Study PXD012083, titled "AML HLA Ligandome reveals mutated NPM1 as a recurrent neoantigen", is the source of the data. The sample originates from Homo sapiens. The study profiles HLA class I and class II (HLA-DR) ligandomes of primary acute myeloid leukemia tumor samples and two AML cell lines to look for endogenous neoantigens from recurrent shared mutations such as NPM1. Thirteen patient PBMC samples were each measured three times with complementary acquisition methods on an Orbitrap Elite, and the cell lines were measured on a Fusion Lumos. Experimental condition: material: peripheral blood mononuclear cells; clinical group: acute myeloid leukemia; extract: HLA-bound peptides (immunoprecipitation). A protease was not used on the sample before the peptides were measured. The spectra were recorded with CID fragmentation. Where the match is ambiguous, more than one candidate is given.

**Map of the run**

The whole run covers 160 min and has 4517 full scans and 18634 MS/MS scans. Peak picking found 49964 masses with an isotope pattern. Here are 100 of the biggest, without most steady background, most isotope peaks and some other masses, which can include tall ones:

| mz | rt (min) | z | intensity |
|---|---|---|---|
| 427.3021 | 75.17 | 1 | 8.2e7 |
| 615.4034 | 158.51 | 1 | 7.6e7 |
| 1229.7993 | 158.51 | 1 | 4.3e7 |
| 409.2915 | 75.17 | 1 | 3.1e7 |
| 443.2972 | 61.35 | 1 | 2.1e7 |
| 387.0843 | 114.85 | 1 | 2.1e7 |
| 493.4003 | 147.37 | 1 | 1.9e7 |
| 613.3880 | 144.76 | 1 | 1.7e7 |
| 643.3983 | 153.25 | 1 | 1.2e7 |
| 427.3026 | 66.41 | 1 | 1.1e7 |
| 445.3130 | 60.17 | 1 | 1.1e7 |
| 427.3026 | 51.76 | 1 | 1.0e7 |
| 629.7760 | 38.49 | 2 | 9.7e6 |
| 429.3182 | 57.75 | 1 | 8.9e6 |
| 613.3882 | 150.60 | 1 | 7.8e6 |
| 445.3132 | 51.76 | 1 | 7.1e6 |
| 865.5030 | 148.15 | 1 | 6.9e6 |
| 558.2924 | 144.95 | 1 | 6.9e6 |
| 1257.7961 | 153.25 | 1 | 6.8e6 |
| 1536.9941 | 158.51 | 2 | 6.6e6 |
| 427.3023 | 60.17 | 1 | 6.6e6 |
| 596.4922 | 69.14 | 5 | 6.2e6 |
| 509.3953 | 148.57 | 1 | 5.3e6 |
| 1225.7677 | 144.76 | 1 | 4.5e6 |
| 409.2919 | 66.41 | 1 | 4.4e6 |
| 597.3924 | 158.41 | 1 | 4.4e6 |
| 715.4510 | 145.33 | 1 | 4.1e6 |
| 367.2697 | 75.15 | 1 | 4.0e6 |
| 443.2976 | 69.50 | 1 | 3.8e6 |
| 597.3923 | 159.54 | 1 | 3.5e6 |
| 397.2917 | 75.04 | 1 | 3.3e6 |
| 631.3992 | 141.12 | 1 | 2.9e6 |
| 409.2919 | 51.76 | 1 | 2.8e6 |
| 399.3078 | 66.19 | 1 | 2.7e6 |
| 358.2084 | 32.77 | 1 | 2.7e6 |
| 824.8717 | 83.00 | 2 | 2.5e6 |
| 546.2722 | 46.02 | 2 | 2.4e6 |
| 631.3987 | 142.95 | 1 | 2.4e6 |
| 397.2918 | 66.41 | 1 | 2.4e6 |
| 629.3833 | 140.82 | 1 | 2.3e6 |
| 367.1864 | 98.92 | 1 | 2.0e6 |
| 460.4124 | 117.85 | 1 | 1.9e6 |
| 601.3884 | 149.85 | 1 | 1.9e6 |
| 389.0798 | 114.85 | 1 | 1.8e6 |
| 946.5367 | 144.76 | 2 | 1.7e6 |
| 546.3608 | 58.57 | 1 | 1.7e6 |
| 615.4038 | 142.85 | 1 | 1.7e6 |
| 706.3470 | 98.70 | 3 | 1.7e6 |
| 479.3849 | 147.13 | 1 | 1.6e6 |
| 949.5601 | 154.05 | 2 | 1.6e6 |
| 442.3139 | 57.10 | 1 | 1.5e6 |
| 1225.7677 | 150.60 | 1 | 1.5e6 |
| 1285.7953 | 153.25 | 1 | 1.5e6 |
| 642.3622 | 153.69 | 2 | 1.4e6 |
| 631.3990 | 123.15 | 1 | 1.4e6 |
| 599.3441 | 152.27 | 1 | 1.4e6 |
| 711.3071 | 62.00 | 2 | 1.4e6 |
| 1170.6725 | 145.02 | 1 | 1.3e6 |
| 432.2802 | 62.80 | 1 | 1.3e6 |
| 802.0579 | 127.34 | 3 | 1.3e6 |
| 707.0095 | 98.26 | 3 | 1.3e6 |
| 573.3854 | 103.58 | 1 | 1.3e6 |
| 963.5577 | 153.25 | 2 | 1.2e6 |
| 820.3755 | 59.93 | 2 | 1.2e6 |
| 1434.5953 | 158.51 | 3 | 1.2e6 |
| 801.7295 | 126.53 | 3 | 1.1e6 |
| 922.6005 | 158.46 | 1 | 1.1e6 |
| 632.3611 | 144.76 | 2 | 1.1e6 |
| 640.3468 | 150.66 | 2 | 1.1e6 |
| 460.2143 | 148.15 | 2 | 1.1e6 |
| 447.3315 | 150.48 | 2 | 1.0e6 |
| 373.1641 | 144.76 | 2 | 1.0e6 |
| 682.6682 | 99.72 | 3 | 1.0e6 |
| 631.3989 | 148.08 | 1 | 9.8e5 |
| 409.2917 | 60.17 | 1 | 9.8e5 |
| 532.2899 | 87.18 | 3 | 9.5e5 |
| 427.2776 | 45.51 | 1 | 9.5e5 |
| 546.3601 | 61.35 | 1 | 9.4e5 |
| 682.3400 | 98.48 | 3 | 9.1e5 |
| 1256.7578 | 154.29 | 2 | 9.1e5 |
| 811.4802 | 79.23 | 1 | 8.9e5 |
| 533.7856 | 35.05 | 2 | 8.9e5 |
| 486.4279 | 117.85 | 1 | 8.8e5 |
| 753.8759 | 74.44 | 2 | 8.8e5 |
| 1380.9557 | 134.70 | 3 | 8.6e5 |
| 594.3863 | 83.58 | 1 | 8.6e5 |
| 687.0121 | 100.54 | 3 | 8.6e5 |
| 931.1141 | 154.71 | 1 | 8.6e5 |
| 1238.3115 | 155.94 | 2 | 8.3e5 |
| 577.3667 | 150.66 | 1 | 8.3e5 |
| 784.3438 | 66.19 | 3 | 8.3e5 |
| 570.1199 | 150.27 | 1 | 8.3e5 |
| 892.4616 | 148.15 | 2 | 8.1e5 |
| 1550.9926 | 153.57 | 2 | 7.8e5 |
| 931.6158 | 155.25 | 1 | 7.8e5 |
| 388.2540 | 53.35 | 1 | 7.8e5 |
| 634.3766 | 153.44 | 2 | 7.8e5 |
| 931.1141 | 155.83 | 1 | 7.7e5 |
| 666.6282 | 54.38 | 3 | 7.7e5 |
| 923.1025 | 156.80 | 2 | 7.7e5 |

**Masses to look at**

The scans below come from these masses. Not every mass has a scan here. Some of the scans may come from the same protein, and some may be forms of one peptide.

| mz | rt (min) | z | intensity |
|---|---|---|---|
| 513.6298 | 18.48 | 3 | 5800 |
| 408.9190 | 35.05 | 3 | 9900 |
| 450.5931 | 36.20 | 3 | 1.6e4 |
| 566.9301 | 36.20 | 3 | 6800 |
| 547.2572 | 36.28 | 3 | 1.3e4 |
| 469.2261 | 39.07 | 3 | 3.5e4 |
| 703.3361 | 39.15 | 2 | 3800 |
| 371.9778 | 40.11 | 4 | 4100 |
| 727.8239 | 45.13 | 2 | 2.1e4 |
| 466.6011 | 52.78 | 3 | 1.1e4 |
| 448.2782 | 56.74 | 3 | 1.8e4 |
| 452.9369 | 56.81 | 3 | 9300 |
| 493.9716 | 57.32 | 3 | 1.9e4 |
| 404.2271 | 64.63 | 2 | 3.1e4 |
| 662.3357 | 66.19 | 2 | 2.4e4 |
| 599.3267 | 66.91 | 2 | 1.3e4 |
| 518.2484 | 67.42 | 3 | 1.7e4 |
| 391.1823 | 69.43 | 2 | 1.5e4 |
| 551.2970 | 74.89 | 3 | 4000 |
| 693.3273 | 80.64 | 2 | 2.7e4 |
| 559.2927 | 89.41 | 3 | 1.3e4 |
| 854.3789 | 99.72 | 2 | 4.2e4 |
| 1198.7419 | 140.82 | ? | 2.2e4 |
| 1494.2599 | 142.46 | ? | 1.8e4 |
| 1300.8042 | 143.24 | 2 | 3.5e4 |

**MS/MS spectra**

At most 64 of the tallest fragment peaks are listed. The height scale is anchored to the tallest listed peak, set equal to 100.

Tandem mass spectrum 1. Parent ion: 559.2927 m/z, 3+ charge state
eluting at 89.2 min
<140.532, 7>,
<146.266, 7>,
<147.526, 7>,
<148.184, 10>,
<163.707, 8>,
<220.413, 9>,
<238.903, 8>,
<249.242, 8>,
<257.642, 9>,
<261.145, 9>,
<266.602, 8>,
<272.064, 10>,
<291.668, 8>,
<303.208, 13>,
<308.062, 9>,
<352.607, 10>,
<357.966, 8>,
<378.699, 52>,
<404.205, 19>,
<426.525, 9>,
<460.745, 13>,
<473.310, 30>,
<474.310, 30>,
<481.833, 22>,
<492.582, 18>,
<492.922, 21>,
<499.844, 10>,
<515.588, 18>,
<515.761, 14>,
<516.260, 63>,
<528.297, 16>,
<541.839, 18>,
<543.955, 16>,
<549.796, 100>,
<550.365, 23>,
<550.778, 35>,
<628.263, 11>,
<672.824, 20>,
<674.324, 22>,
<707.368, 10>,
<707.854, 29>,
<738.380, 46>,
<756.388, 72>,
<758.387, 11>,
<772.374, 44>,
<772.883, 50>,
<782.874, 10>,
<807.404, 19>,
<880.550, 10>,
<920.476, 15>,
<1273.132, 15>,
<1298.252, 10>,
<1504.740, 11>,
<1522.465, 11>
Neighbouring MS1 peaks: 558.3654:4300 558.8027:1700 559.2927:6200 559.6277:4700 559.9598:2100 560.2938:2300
Assignments:
y4 528.297
y6 +PM 756.388
y6^2 378.699
y11^2 674.324
y12^2 +K 738.380
b7 807.404
b7^2 404.205
b8 +L 920.476
b8^2 460.745
b12^2 707.368
b13^2 +M 772.883
Proposed peptides: {"SLKSNYNLPMHKMI": "very strong, 99%"}
From: Large ribosomal subunit protein uL4 (RPL4, P36578)

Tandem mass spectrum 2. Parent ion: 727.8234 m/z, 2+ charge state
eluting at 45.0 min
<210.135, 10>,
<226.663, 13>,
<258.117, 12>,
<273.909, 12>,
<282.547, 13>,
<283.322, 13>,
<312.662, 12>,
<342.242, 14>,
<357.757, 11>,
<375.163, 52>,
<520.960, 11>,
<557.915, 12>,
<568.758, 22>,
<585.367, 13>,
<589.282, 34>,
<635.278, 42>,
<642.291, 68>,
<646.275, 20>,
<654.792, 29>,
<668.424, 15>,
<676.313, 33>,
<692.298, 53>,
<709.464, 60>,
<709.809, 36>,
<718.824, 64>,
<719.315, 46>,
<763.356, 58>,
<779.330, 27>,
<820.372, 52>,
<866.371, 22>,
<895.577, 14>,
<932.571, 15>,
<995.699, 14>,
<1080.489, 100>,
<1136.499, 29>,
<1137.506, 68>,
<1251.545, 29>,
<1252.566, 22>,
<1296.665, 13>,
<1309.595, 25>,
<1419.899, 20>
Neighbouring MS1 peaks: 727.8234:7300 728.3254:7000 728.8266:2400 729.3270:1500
Assignments:
y5 375.163
y7 +PY 635.278
y8 +G 692.298
y9 +S 779.330
y10 +S 866.371
y13 +GGR 1136.499
y13^2 568.758
y14^2 +F 642.291
b6 589.282
b7 +S 676.313
b8 +S 763.356
b9 +G 820.372
b11 +PY 1080.489
b12 +G 1137.506
b14 +GG 1251.545
b15^2 +G 654.792
b15-NH3^2 646.275
prec-H2O^2 718.824
prec-NH3^2 719.315
Proposed peptides: {"GNFGGRSSGPYGGGGQ": "very strong, 99%"}
From: Heterogeneous nuclear ribonucleoprotein A1 (HNRNPA1, P09651) (or a close relative)

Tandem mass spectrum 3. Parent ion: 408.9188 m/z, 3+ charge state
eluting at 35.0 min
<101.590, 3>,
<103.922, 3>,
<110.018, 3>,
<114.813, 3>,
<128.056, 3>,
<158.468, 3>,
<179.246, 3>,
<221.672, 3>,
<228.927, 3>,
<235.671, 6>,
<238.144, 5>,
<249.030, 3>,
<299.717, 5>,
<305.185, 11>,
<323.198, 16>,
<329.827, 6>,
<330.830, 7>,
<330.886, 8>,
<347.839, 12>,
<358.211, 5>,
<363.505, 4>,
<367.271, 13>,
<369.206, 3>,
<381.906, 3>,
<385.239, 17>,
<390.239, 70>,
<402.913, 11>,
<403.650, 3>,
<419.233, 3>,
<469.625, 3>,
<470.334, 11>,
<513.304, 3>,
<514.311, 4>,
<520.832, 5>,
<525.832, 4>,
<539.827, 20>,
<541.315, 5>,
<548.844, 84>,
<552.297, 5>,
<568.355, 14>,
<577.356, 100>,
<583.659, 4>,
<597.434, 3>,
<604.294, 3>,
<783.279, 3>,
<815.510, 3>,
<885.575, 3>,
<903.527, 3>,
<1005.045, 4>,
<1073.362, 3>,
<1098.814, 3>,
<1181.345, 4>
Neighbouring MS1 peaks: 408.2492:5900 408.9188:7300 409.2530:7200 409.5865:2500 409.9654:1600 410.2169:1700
Assignments:
y4 470.334
y4^2 235.671
y5^2 +K 299.717
y10^2 548.844
y11^2 +G 577.356
y11^3 385.239
b11^2 539.827
y11-H2O^2 568.355
b8-H2O^2 369.206
prec-H2O^3 402.913
Proposed peptides: {"AGGGRIDKPILK": "strong, 90%"}
From: Large ribosomal subunit protein uL2 (RPL8, P62917)

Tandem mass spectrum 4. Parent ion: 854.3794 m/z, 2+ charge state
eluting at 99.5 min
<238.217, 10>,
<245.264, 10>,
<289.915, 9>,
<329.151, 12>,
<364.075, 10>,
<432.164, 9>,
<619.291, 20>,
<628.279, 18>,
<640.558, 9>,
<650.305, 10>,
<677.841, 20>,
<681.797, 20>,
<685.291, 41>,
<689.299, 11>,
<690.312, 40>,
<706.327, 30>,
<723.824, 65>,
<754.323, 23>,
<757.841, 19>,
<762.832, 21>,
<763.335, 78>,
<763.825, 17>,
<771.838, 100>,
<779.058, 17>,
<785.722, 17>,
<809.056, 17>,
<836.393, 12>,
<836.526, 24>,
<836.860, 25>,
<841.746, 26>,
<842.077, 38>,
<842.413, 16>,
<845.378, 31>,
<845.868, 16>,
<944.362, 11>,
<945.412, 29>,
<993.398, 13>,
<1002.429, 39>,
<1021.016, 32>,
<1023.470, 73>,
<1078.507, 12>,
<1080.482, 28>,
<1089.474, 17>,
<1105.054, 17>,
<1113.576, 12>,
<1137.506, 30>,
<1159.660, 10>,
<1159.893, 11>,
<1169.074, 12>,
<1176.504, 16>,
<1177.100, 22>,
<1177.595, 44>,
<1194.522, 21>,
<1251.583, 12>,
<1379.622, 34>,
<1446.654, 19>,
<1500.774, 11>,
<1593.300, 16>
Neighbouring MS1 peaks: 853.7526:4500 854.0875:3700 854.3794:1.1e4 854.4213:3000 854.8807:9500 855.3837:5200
Assignments:
y2 +YF 329.151
y6 628.279
y7 +G 685.291
y9 +PY 945.412
y10 +G 1002.429
y11 +S 1089.474
y12 +S 1176.504
y15 +GGR 1446.654
y15^2 723.824
b6 619.291
b7 +S 706.327
b8 +G 763.335
b10 +PY 1023.470
b11 +G 1080.482
b12 +G 1137.506
b13 +G 1194.522
b15 +GQ 1379.622
b15^2 690.312
b16^2 +Y 771.838
b7-NH3 689.299
b15-NH3^2 681.797
b16-H2O^2 762.832
prec-H2O^2 845.378
prec-NH3^2 845.868
Proposed peptides: {"NFGGRSSGPYGGGGQYF": "very strong, 99%"}
From: Heterogeneous nuclear ribonucleoprotein A1 (HNRNPA1, P09651) (or a close relative)

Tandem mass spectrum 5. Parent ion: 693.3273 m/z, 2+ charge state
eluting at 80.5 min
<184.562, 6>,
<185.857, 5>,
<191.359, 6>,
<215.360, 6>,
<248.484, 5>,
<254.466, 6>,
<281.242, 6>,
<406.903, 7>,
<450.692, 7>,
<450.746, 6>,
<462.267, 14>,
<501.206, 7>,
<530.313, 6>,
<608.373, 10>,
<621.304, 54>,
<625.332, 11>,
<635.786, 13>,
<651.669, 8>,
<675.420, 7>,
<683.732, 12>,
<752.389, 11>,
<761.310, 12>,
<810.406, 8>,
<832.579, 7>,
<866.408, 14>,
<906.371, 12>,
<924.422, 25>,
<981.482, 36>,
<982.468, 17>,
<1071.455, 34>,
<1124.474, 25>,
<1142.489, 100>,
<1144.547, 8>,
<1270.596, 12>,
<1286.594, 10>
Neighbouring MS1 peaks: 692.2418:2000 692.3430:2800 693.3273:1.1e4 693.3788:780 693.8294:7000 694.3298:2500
Assignments:
y4 462.267
y5 +Y 625.332
y7 +GQ 810.406
y10 +GGG 981.482
y11 +Y 1144.547
y12^2 +P 621.304
b9 761.310
b11 +YF 1071.455
b12 +A 1142.489
b13 +K 1270.596
b13^2 635.786
b6-H2O 501.206
b10-H2O 906.371
b12-H2O 1124.474
Proposed peptides: {"SGPYGGGGQYFAKP": "very strong, 99%"}
From: Heterogeneous nuclear ribonucleoprotein A1 (HNRNPA1, P09651) (or a close relative)

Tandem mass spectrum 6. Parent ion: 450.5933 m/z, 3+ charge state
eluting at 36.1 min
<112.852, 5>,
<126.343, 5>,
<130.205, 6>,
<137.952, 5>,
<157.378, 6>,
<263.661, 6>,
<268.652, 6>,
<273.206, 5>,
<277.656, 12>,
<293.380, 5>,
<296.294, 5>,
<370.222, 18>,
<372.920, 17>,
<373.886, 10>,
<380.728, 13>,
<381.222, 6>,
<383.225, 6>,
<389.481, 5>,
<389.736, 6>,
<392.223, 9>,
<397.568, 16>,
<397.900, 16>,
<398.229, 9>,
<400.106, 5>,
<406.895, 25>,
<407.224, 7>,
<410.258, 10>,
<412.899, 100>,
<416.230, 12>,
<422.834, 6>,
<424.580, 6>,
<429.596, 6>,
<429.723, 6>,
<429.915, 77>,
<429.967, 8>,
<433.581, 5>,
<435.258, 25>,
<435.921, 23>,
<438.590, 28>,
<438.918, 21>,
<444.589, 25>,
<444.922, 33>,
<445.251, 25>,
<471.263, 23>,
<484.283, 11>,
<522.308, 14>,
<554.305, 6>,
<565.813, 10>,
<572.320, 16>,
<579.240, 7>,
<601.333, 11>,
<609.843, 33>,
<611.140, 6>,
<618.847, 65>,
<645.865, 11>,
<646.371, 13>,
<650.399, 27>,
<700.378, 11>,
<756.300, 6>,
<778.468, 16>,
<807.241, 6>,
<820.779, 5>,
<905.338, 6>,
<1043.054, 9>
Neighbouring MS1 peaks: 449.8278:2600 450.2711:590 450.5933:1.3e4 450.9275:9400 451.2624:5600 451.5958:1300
Assignments:
y4 522.308
y5 +K 650.399
y6 +Q 778.468
y6^2 389.736
b3 +RVN 370.222
b5 +TT 572.320
b6 +Q 700.378
b10^2 609.843
y6-NH3^2 381.222
b5-H2O 554.305
b5-H2O^2 277.656
b8-NH3^2 484.283
b9-NH3^2 565.813
b10-NH3^2 601.333
prec-H2O^3 444.589
prec-NH3^3 444.922
Proposed peptides: {"RVNTTQKRYAI": "very strong, 99%"}
From: Large ribosomal subunit protein uL4 (RPL4, P36578)

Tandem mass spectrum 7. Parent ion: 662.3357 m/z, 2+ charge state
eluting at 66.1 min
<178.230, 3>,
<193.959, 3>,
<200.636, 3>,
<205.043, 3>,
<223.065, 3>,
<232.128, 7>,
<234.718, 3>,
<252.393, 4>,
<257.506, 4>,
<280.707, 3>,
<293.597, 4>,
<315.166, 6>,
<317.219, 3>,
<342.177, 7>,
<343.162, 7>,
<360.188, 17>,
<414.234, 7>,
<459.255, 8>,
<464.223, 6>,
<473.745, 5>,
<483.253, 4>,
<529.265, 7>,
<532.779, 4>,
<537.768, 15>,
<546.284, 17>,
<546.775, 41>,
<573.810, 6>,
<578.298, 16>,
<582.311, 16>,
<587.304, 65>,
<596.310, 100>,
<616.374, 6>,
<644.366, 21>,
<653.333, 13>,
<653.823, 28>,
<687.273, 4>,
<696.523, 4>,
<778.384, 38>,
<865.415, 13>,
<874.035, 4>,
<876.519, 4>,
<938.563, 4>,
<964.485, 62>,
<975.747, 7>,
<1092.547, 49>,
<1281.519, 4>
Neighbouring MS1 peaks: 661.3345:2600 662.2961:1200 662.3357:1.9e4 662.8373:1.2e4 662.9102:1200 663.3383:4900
Assignments:
y2 +VN 232.128
y3 +Q 360.188
y4 +V 459.255
y5 +S 546.284
b4 464.223
b8 778.384
b9 +S 865.415
b10 +V 964.485
b11 +Q 1092.547
b11^2 546.775
b12^2 +V 596.310
y3-H2O 342.177
y3-NH3 343.162
y5-NH3 529.265
b10-H2O^2 473.745
b11-H2O^2 537.768
b12-H2O^2 587.304
prec-H2O^2 653.333
prec-NH3^2 653.823
int SVQ 315.166
int SVQV 414.234
Proposed peptides: {"GSYRGGSISVQVN": "very strong, 99%"}
From: Nucleolar and coiled-body phosphoprotein 1 (NOLC1, Q14978)

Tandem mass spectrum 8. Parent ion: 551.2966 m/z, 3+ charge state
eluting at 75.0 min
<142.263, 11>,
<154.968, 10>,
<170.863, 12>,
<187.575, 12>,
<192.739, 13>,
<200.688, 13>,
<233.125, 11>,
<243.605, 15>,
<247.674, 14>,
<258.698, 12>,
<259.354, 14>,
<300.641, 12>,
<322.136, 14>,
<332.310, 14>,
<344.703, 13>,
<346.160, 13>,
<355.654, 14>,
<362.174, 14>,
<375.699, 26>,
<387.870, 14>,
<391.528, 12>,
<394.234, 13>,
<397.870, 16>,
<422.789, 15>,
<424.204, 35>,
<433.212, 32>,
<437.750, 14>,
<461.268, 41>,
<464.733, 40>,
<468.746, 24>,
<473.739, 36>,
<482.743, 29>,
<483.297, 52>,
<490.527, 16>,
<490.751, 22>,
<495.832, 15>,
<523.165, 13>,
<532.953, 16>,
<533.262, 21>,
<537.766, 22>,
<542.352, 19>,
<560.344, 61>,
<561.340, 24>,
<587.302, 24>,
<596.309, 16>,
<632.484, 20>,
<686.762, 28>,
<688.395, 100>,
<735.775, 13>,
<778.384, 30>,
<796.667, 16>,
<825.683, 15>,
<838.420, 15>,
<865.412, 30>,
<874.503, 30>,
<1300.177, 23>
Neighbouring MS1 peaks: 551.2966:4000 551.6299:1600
Compared with scan 7, this peptide measures about 328.21 Da heavier. Recurring here: that scan's b8, b9 and b12^2. Shifted by that mass: scan 7's y2 to 560.344 (y5 here), y3 to 688.395 (y6 here), y5 to 874.503 (y8 here).
Assignments:
y4 461.268
y5 +V 560.344
y6 +Q 688.395
y6^2 344.703
y7^2 +V 394.234
y8 +S 874.503
y8^2 437.750
b8 778.384
b9 +S 865.412
b9^2 433.212
b10^2 +V 482.743
b12^2 +QV 596.309
b9-H2O^2 424.204
b10-H2O^2 473.739
b11-H2O^2 537.766
b12-H2O^2 587.302
Proposed peptides: {"GSYRGGSISVQVNSIK": "strong, 90%"}
From: Nucleolar and coiled-body phosphoprotein 1 (NOLC1, Q14978)

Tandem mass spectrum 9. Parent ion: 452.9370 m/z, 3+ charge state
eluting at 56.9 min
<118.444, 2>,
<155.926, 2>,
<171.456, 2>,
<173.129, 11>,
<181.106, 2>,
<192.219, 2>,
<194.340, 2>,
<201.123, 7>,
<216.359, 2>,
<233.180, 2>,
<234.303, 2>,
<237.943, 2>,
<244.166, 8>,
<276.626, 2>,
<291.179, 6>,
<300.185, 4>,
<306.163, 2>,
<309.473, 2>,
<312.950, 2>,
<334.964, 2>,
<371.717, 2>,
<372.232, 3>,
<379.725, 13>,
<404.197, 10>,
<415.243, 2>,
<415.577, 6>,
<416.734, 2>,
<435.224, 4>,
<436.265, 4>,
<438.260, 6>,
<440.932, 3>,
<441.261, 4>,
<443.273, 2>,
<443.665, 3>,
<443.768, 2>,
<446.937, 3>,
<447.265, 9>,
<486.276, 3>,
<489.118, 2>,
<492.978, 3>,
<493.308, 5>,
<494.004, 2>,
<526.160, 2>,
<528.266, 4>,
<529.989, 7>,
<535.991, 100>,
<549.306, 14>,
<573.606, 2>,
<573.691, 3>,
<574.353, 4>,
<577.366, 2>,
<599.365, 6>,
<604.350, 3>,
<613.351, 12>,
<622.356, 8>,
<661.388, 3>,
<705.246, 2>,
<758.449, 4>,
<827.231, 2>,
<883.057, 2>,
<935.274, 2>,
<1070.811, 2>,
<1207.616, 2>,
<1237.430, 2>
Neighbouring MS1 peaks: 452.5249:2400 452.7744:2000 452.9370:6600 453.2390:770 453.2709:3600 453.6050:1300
Assignments:
y6 574.353
y7 +S 661.388
y8 +P 758.449
y8^2 379.725
y9^2 +L 436.265
b5 486.276
b6 +L 599.365
b6^2 300.185
b12^2 549.306
b13^2 +K 613.351
y4-NH3^2 201.123
b6-H2O^2 291.179
b13-H2O^2 604.350
prec-H2O^3 446.937
prec-NH3^3 447.265
Proposed peptides: {"GRSGKLPSGVSAKL": "strong, 90%"}
From: RRP12-like protein (RRP12, Q5JTH9)

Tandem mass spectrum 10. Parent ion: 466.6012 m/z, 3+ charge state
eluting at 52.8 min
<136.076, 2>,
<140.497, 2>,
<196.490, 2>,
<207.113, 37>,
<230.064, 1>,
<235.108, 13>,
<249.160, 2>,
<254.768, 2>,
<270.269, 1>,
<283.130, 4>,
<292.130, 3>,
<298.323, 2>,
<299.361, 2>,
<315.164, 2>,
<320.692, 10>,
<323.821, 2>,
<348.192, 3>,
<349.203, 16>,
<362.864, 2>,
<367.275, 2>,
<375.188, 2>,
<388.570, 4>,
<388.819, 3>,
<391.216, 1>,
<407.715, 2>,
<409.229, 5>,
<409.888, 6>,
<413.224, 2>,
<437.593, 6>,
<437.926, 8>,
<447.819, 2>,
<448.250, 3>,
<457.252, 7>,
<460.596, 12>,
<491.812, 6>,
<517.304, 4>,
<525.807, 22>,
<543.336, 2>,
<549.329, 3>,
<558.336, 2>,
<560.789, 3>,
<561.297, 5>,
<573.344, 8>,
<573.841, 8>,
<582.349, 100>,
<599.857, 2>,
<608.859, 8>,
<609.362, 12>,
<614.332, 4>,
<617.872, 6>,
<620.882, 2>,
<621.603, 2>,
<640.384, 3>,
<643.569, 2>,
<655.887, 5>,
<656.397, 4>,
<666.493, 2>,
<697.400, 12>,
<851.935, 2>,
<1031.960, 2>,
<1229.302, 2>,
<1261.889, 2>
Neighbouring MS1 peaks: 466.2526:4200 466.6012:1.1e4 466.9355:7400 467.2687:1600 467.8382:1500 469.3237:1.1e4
Assignments:
y2 +TY 283.130
y8^2 525.807
y9^2 +L 582.349
y9^3 388.570
y10^2 +F 655.887
y10^3 437.593
b2 +SF 235.108
b3 +L 348.192
b9^2 558.336
b10^2 +T 608.859
y9-H2O^2 573.344
y9-NH3^2 573.841
b9-H2O^2 549.329
b10-H2O^2 599.857
a2 207.113
prec-H2O^3 460.596
imm(Y) 136.076
y10^3+i 437.926
b10^2+i 609.362
Proposed peptides: {"SFLIKRNKQTY": "very strong, 99%"}
From: Large ribosomal subunit protein eL28 (RPL28, P46779)

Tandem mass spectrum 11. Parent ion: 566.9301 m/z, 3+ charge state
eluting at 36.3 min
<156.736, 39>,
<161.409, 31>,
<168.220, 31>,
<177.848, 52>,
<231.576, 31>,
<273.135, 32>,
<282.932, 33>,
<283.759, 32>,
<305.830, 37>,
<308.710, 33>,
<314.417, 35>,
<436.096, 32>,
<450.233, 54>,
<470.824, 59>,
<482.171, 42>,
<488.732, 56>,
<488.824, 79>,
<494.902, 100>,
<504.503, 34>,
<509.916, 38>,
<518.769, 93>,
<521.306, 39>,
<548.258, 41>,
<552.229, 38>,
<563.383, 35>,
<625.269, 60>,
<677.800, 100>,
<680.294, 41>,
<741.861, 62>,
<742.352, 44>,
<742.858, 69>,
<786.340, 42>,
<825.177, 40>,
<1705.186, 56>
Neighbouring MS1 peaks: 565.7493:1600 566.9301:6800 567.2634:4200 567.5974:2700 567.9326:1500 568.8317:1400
Assignments:
y4 450.233
y6 +DD 680.294
y11^2 677.800
y12^3 +K 494.902
b10^2 625.269
Proposed peptides: {"SEKQERNFDDATMK": "strong, 90%"}
From: Calponin-2 (CNN2, Q99439)

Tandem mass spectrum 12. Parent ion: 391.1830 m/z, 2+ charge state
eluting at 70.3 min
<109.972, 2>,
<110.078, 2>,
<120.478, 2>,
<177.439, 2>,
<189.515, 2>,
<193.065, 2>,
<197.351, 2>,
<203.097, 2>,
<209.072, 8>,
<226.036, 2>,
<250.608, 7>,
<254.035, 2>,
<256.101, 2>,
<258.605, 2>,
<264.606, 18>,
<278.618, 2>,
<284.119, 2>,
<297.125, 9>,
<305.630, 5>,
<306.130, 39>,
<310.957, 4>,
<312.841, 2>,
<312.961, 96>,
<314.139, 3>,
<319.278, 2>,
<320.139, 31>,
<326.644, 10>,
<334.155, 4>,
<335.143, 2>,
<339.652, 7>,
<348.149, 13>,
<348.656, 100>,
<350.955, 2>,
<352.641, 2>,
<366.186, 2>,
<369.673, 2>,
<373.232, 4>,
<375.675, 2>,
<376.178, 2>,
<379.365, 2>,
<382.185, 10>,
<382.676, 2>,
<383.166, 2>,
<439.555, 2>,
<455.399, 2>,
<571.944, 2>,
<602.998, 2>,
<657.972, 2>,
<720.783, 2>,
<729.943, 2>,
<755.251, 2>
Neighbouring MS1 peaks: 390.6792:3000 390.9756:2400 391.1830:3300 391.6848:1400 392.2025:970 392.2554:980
Assignments: none made
Proposed peptides: unidentified

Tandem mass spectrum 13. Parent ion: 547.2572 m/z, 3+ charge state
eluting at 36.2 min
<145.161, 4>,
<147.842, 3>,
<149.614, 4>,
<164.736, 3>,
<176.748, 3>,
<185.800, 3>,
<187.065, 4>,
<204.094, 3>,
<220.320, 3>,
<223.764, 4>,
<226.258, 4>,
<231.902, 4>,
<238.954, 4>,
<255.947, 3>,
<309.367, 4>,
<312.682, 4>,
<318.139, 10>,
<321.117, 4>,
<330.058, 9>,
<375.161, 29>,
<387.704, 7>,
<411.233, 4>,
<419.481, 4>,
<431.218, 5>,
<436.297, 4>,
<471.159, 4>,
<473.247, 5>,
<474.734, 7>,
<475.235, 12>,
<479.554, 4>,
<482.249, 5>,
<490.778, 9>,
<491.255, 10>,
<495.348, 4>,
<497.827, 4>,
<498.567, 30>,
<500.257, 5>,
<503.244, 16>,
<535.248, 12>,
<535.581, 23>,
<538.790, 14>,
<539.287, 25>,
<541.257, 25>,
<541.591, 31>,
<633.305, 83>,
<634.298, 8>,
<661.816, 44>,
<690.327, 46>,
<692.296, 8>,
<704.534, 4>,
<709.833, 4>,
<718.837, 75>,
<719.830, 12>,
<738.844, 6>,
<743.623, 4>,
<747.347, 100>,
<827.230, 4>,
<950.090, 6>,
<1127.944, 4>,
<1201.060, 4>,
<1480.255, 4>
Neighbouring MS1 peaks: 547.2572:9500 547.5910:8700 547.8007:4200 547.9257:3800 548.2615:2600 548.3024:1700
Compared with scan 2, the neutral mass is about 185.12 Da heavier. The peaks in common include scan 2's y5 and y8. Moved by the same mass, divided by the ion's charge: that scan's b15^2 to 747.347 (b17^2 here).
Assignments:
y2 +GQ 204.094
y4 +GG 318.139
y5 +G 375.161
y8 +GPY 692.296
b8^2 387.704
b9^2 +S 431.218
b10^2 +S 474.734
b11^2 +G 503.244
b13^2 +PY 633.305
b14^2 +G 661.816
b15^2 +G 690.327
b16^2 +G 718.837
b17^2 +G 747.347
b16-H2O^2 709.833
b17-NH3^2 738.844
prec-H2O^3 541.257
prec-NH3^3 541.591
Proposed peptides: {"KGGNFGGRSSGPYGGGGQ": "very strong, 99%"}
From: Heterogeneous nuclear ribonucleoprotein A1 (HNRNPA1, P09651) (or a close relative)

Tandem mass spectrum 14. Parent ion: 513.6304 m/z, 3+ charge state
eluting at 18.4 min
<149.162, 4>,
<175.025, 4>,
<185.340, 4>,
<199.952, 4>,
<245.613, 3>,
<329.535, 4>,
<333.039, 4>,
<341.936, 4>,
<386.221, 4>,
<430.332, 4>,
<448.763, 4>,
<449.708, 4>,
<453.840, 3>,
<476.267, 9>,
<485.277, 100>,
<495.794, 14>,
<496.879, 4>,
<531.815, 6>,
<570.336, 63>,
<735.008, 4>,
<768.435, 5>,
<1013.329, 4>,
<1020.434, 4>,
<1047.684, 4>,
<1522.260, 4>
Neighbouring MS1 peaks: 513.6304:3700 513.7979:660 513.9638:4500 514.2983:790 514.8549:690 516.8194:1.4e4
Assignments:
y9^2 485.277
b5 570.336
b7 +PT 768.435
y9-H2O^2 476.267
Proposed peptides: {"GRKLDPTKEKRGPG": "strong, 90%"}
From: 28S rRNA (cytosine(4447)-C(5))-methyltransferase (NOP2, P46087)

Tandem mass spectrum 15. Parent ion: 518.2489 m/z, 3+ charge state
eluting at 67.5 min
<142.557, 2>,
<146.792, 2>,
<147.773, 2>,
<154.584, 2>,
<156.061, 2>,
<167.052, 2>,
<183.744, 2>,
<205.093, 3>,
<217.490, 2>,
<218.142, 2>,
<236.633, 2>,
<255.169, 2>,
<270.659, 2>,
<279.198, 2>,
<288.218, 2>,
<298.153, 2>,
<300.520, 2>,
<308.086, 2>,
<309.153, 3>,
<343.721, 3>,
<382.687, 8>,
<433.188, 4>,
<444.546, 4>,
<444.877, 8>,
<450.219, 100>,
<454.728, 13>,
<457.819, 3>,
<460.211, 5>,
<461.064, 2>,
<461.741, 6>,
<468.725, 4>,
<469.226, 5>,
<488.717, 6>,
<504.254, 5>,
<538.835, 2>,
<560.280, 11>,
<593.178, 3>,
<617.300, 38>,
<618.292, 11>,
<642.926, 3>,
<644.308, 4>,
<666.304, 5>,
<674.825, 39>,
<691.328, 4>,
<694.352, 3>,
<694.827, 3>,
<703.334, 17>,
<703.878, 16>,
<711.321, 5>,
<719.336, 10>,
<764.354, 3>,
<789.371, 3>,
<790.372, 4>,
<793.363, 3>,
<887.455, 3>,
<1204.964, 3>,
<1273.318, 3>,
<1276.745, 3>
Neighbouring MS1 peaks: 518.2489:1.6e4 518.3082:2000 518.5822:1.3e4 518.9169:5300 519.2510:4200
Assignments:
y6 560.280
y7 +G 617.300
y7^2 309.153
y8^2 +F 382.687
y14^2 674.825
y14^3 450.219
y15^2 +G 703.334
y15^3 469.226
b2 +FG 205.093
b4 +PM 433.188
b8 789.371
b9^2 +F 468.725
b15^2 719.336
y14-NH3^2 666.304
y15-NH3^2 694.827
b9-NH3^2 460.211
b10-NH3^2 488.717
Proposed peptides: {"FGPMKGGNFGGRSSGP": "strong, 90%"}
From: Heterogeneous nuclear ribonucleoprotein A1 (HNRNPA1, P09651) (or a close relative)

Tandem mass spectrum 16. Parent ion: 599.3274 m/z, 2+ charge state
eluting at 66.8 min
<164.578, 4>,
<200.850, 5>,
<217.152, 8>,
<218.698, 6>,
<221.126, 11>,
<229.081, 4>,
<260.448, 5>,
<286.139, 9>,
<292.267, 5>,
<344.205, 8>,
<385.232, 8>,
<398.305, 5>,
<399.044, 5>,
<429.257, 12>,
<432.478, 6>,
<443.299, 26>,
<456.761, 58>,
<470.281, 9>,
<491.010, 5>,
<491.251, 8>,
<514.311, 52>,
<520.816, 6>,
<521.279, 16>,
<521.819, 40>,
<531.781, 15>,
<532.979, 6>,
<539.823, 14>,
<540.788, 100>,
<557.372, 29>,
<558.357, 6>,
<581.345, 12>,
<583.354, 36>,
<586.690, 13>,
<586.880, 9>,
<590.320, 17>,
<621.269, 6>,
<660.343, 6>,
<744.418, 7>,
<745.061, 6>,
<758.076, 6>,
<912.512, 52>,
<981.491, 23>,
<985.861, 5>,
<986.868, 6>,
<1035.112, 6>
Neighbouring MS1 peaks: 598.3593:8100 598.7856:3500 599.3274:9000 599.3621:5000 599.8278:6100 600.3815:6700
Assignments:
y2 +VV 217.152
y6 558.357
y8 +AD 744.418
y10 +PA 912.512
y10^2 456.761
y11^2 +E 521.279
b3 +GVE 286.139
b11 981.491
b11^2 491.251
b12^2 +V 540.788
b12-H2O^2 531.781
prec-H2O^2 590.320
Proposed peptides: {"GVEPAADGKGVVV": "very strong, 99%"}
From: Large ribosomal subunit protein eL28 (RPL28, P46779)

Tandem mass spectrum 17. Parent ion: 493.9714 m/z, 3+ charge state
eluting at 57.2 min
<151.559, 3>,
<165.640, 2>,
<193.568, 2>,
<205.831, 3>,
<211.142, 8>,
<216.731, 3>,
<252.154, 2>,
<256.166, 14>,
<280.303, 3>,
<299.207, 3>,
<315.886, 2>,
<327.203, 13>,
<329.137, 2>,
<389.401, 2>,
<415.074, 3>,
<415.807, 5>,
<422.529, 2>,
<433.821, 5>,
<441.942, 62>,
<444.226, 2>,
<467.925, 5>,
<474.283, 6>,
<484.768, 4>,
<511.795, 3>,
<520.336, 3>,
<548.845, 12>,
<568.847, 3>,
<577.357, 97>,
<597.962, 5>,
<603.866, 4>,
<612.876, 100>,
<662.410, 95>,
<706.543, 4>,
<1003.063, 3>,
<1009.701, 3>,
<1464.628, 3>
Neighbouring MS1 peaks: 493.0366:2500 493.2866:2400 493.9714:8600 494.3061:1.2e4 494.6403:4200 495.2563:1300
Assignments:
y9^2 520.336
y10^2 +G 548.845
y11^2 +G 577.357
y12^2 +A 612.876
y13^2 +V 662.410
y13^3 441.942
b3 +GVV 256.166
b4 +A 327.203
y11-NH3^2 568.847
y12-H2O^2 603.866
a4 299.207
Proposed peptides: {"GVVAGGGRIDKPILK": "strong, 90%"}
From: Large ribosomal subunit protein uL2 (RPL8, P62917)

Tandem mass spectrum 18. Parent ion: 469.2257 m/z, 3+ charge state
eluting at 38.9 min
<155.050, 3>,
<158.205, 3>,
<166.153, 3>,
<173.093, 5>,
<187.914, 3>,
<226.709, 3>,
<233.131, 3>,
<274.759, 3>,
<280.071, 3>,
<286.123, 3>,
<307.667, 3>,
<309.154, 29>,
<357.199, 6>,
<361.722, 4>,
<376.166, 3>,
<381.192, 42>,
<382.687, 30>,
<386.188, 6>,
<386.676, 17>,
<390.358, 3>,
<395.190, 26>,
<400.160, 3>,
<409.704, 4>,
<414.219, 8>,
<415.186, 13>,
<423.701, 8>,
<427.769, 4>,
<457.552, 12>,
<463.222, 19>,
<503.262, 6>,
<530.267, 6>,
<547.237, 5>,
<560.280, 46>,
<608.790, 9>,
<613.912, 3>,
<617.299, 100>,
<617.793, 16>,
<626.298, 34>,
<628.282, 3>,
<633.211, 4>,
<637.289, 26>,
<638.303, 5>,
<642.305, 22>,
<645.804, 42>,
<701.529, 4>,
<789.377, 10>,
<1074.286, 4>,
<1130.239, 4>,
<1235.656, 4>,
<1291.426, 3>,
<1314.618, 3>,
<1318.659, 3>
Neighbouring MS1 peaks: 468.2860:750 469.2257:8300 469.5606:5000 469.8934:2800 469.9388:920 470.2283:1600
Against scan 15, the neutral mass is about 147.07 Da lighter. The peaks in common include scan 15's y6, y7, y7^2 and y8^2. Shifted by that mass, divided by the ion's charge: that scan's b4 to 286.123 (b3 here), b8 to 642.305 (b7 here), b9^2 to 395.190 (b8^2 here), b15^2 to 645.804 (b14^2 here).
Assignments:
y2 +GP 173.093
y5 +RSS 503.262
y6 +G 560.280
y7 +G 617.299
y7^2 309.154
y8^2 +F 382.687
y13^2 626.298
b3 +GPM 286.123
b4 +K 414.219
b7 +GGN 642.305
b8 +F 789.377
b8^2 395.190
b9^2 +G 423.701
b11^2 +GR 530.267
b14^2 +SSG 645.804
y13-NH3^2 617.793
b8-H2O^2 386.188
b8-NH3^2 386.676
b9-NH3^2 415.186
b13-NH3^2 608.790
b14-NH3^2 637.289
prec-H2O^3 463.222
int PMK 357.199
Proposed peptides: {"GPMKGGNFGGRSSGP": "very strong, 99%"}
From: Heterogeneous nuclear ribonucleoprotein A1 (HNRNPA1, P09651) (or a close relative)

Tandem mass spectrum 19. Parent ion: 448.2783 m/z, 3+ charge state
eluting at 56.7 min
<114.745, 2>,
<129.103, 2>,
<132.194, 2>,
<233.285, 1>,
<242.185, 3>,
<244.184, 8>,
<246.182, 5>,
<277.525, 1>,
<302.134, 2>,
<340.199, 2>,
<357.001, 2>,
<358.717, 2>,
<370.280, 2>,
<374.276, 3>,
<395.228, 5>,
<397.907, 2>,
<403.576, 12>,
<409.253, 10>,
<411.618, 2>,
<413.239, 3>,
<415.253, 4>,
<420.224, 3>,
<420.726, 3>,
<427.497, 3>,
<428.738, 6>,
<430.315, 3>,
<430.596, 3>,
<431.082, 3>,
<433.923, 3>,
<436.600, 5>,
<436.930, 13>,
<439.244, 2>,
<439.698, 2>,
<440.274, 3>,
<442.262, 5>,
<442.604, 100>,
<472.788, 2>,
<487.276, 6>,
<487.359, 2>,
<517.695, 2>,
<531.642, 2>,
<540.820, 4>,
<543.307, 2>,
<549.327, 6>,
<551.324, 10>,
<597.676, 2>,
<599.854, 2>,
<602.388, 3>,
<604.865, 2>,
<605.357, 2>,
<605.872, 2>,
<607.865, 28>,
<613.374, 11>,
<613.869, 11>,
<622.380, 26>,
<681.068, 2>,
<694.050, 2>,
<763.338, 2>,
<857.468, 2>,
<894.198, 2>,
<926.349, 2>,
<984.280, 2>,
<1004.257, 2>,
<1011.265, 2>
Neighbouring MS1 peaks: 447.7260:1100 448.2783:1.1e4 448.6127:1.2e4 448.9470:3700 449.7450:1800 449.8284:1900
Assignments:
y2 +KV 246.182
y3 +K 374.276
y4 +I 487.359
y4^2 244.184
y5 +D 602.388
y6^2 +N 358.717
y8^2 +AW 487.276
y9^2 +K 551.324
y10^2 +L 607.865
b2 +KL 242.185
b3 +K 370.280
b7^2 428.738
b9^2 +IK 549.327
b10^2 +K 613.374
b7-NH3^2 420.224
b10-NH3^2 604.865
prec-NH3^3 442.604
Proposed peptides: {"KLKAWNDIKKV": "very strong, 99%"}
From: Large ribosomal subunit protein uL4 (RPL4, P36578)

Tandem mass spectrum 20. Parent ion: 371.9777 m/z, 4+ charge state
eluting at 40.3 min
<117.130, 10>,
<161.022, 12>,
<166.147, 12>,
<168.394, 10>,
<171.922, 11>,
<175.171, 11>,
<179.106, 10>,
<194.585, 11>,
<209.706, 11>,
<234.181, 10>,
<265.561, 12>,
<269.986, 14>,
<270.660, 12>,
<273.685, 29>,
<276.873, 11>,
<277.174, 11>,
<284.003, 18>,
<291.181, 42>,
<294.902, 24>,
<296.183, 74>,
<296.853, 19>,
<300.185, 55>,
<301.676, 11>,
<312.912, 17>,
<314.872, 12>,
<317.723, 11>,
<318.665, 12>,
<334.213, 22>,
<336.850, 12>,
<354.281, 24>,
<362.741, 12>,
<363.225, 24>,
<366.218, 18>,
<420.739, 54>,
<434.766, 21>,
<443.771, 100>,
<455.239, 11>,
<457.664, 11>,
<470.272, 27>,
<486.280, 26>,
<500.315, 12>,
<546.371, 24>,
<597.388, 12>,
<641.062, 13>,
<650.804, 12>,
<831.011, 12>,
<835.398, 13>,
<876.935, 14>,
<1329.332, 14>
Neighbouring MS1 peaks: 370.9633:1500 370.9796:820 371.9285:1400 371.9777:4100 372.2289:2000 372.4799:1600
Compared with scan 9, this peptide measures about 128.09 Da heavier. Shared peaks include scan 9's b5 and b6^2. Shifted by that mass, divided by the ion's charge: scan 9's y8^2 to 443.771 (y9^2 here), y9^2 to 500.315 (y10^2 here).
Assignments:
y5 546.371
y5^2 273.685
y9^2 443.771
y9^3 296.183
y10^2 +L 500.315
b5 486.280
b6^2 +L 300.185
b9^2 +PSG 420.739
b10^2 +V 470.272
y9-H2O^2 434.766
b6-H2O^2 291.181
Proposed peptides: {"GRSGKLPSGVSAKLK": "strong, 90%"}
From: RRP12-like protein (RRP12, Q5JTH9)

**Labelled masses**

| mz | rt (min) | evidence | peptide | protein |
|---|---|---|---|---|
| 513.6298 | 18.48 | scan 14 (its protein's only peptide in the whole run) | GRKLDPTKEKRGPG | NOP2 (rests on one peptide) |
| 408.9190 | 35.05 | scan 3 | AGGGRIDKPILK | RPL8 |
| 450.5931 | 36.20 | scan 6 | RVNTTQKRYAI | RPL4 |
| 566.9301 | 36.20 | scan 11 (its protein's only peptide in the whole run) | SEKQERNFDDATMK | CNN2 (rests on one peptide) |
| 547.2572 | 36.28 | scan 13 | KGGNFGGRSSGPYGGGGQ | HNRNPA1 (or a close relative) |
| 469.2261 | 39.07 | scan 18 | GPMKGGNFGGRSSGP | HNRNPA1 (or a close relative) |
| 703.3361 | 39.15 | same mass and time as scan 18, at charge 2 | GPMKGGNFGGRSSGP | HNRNPA1 (or a close relative) |
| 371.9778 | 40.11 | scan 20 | GRSGKLPSGVSAKLK | RRP12 |
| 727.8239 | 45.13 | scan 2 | GNFGGRSSGPYGGGGQ | HNRNPA1 (or a close relative) |
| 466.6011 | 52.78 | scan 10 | SFLIKRNKQTY | RPL28 |
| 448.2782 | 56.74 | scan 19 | KLKAWNDIKKV | RPL4 |
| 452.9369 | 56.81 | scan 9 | GRSGKLPSGVSAKL | RRP12 |
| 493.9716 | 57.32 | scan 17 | GVVAGGGRIDKPILK | RPL8 |
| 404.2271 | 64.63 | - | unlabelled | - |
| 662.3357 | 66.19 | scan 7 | GSYRGGSISVQVN | NOLC1 |
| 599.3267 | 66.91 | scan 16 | GVEPAADGKGVVV | RPL28 |
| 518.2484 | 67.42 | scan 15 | FGPMKGGNFGGRSSGP | HNRNPA1 (or a close relative) |
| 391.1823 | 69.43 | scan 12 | unlabelled | - |
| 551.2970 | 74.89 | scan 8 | GSYRGGSISVQVNSIK | NOLC1 |
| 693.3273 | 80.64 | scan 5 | SGPYGGGGQYFAKP | HNRNPA1 (or a close relative) |
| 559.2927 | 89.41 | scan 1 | SLKSNYNLPMHKMI | RPL4 |
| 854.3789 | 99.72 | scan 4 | NFGGRSSGPYGGGGQYF | HNRNPA1 (or a close relative) |
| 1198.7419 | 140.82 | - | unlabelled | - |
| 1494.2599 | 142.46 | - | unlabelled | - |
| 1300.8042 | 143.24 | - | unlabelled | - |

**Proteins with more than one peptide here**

- Scans 1, 6 and 19: 3 peptides of Large ribosomal subunit protein uL4 (RPL4, P36578). These scans cover residues 114-124, 173-183 and 272-285 of its 427 residues.
- Scans 2, 4, 5, 13, 15 and 18: 6 peptides of Heterogeneous nuclear ribonucleoprotein A1 (HNRNPA1, P09651). These scans cover residues 325-351 of its 372 residues. Each could also come from a close relative.
- Scans 3 and 17: 2 peptides of Large ribosomal subunit protein uL2 (RPL8, P62917). These scans cover residues 167-181 of its 257 residues.
- Scans 7 and 8: 2 peptides of Nucleolar and coiled-body phosphoprotein 1 (NOLC1, Q14978). These scans cover residues 680-695 of its 699 residues.
- Scans 9 and 20: 2 peptides of RRP12-like protein (RRP12, Q5JTH9). These scans cover residues 2-16 of its 1297 residues.
- Scans 10 and 16: 2 peptides of Large ribosomal subunit protein eL28 (RPL28, P46779). These scans cover residues 15-25 and 50-62 of its 137 residues.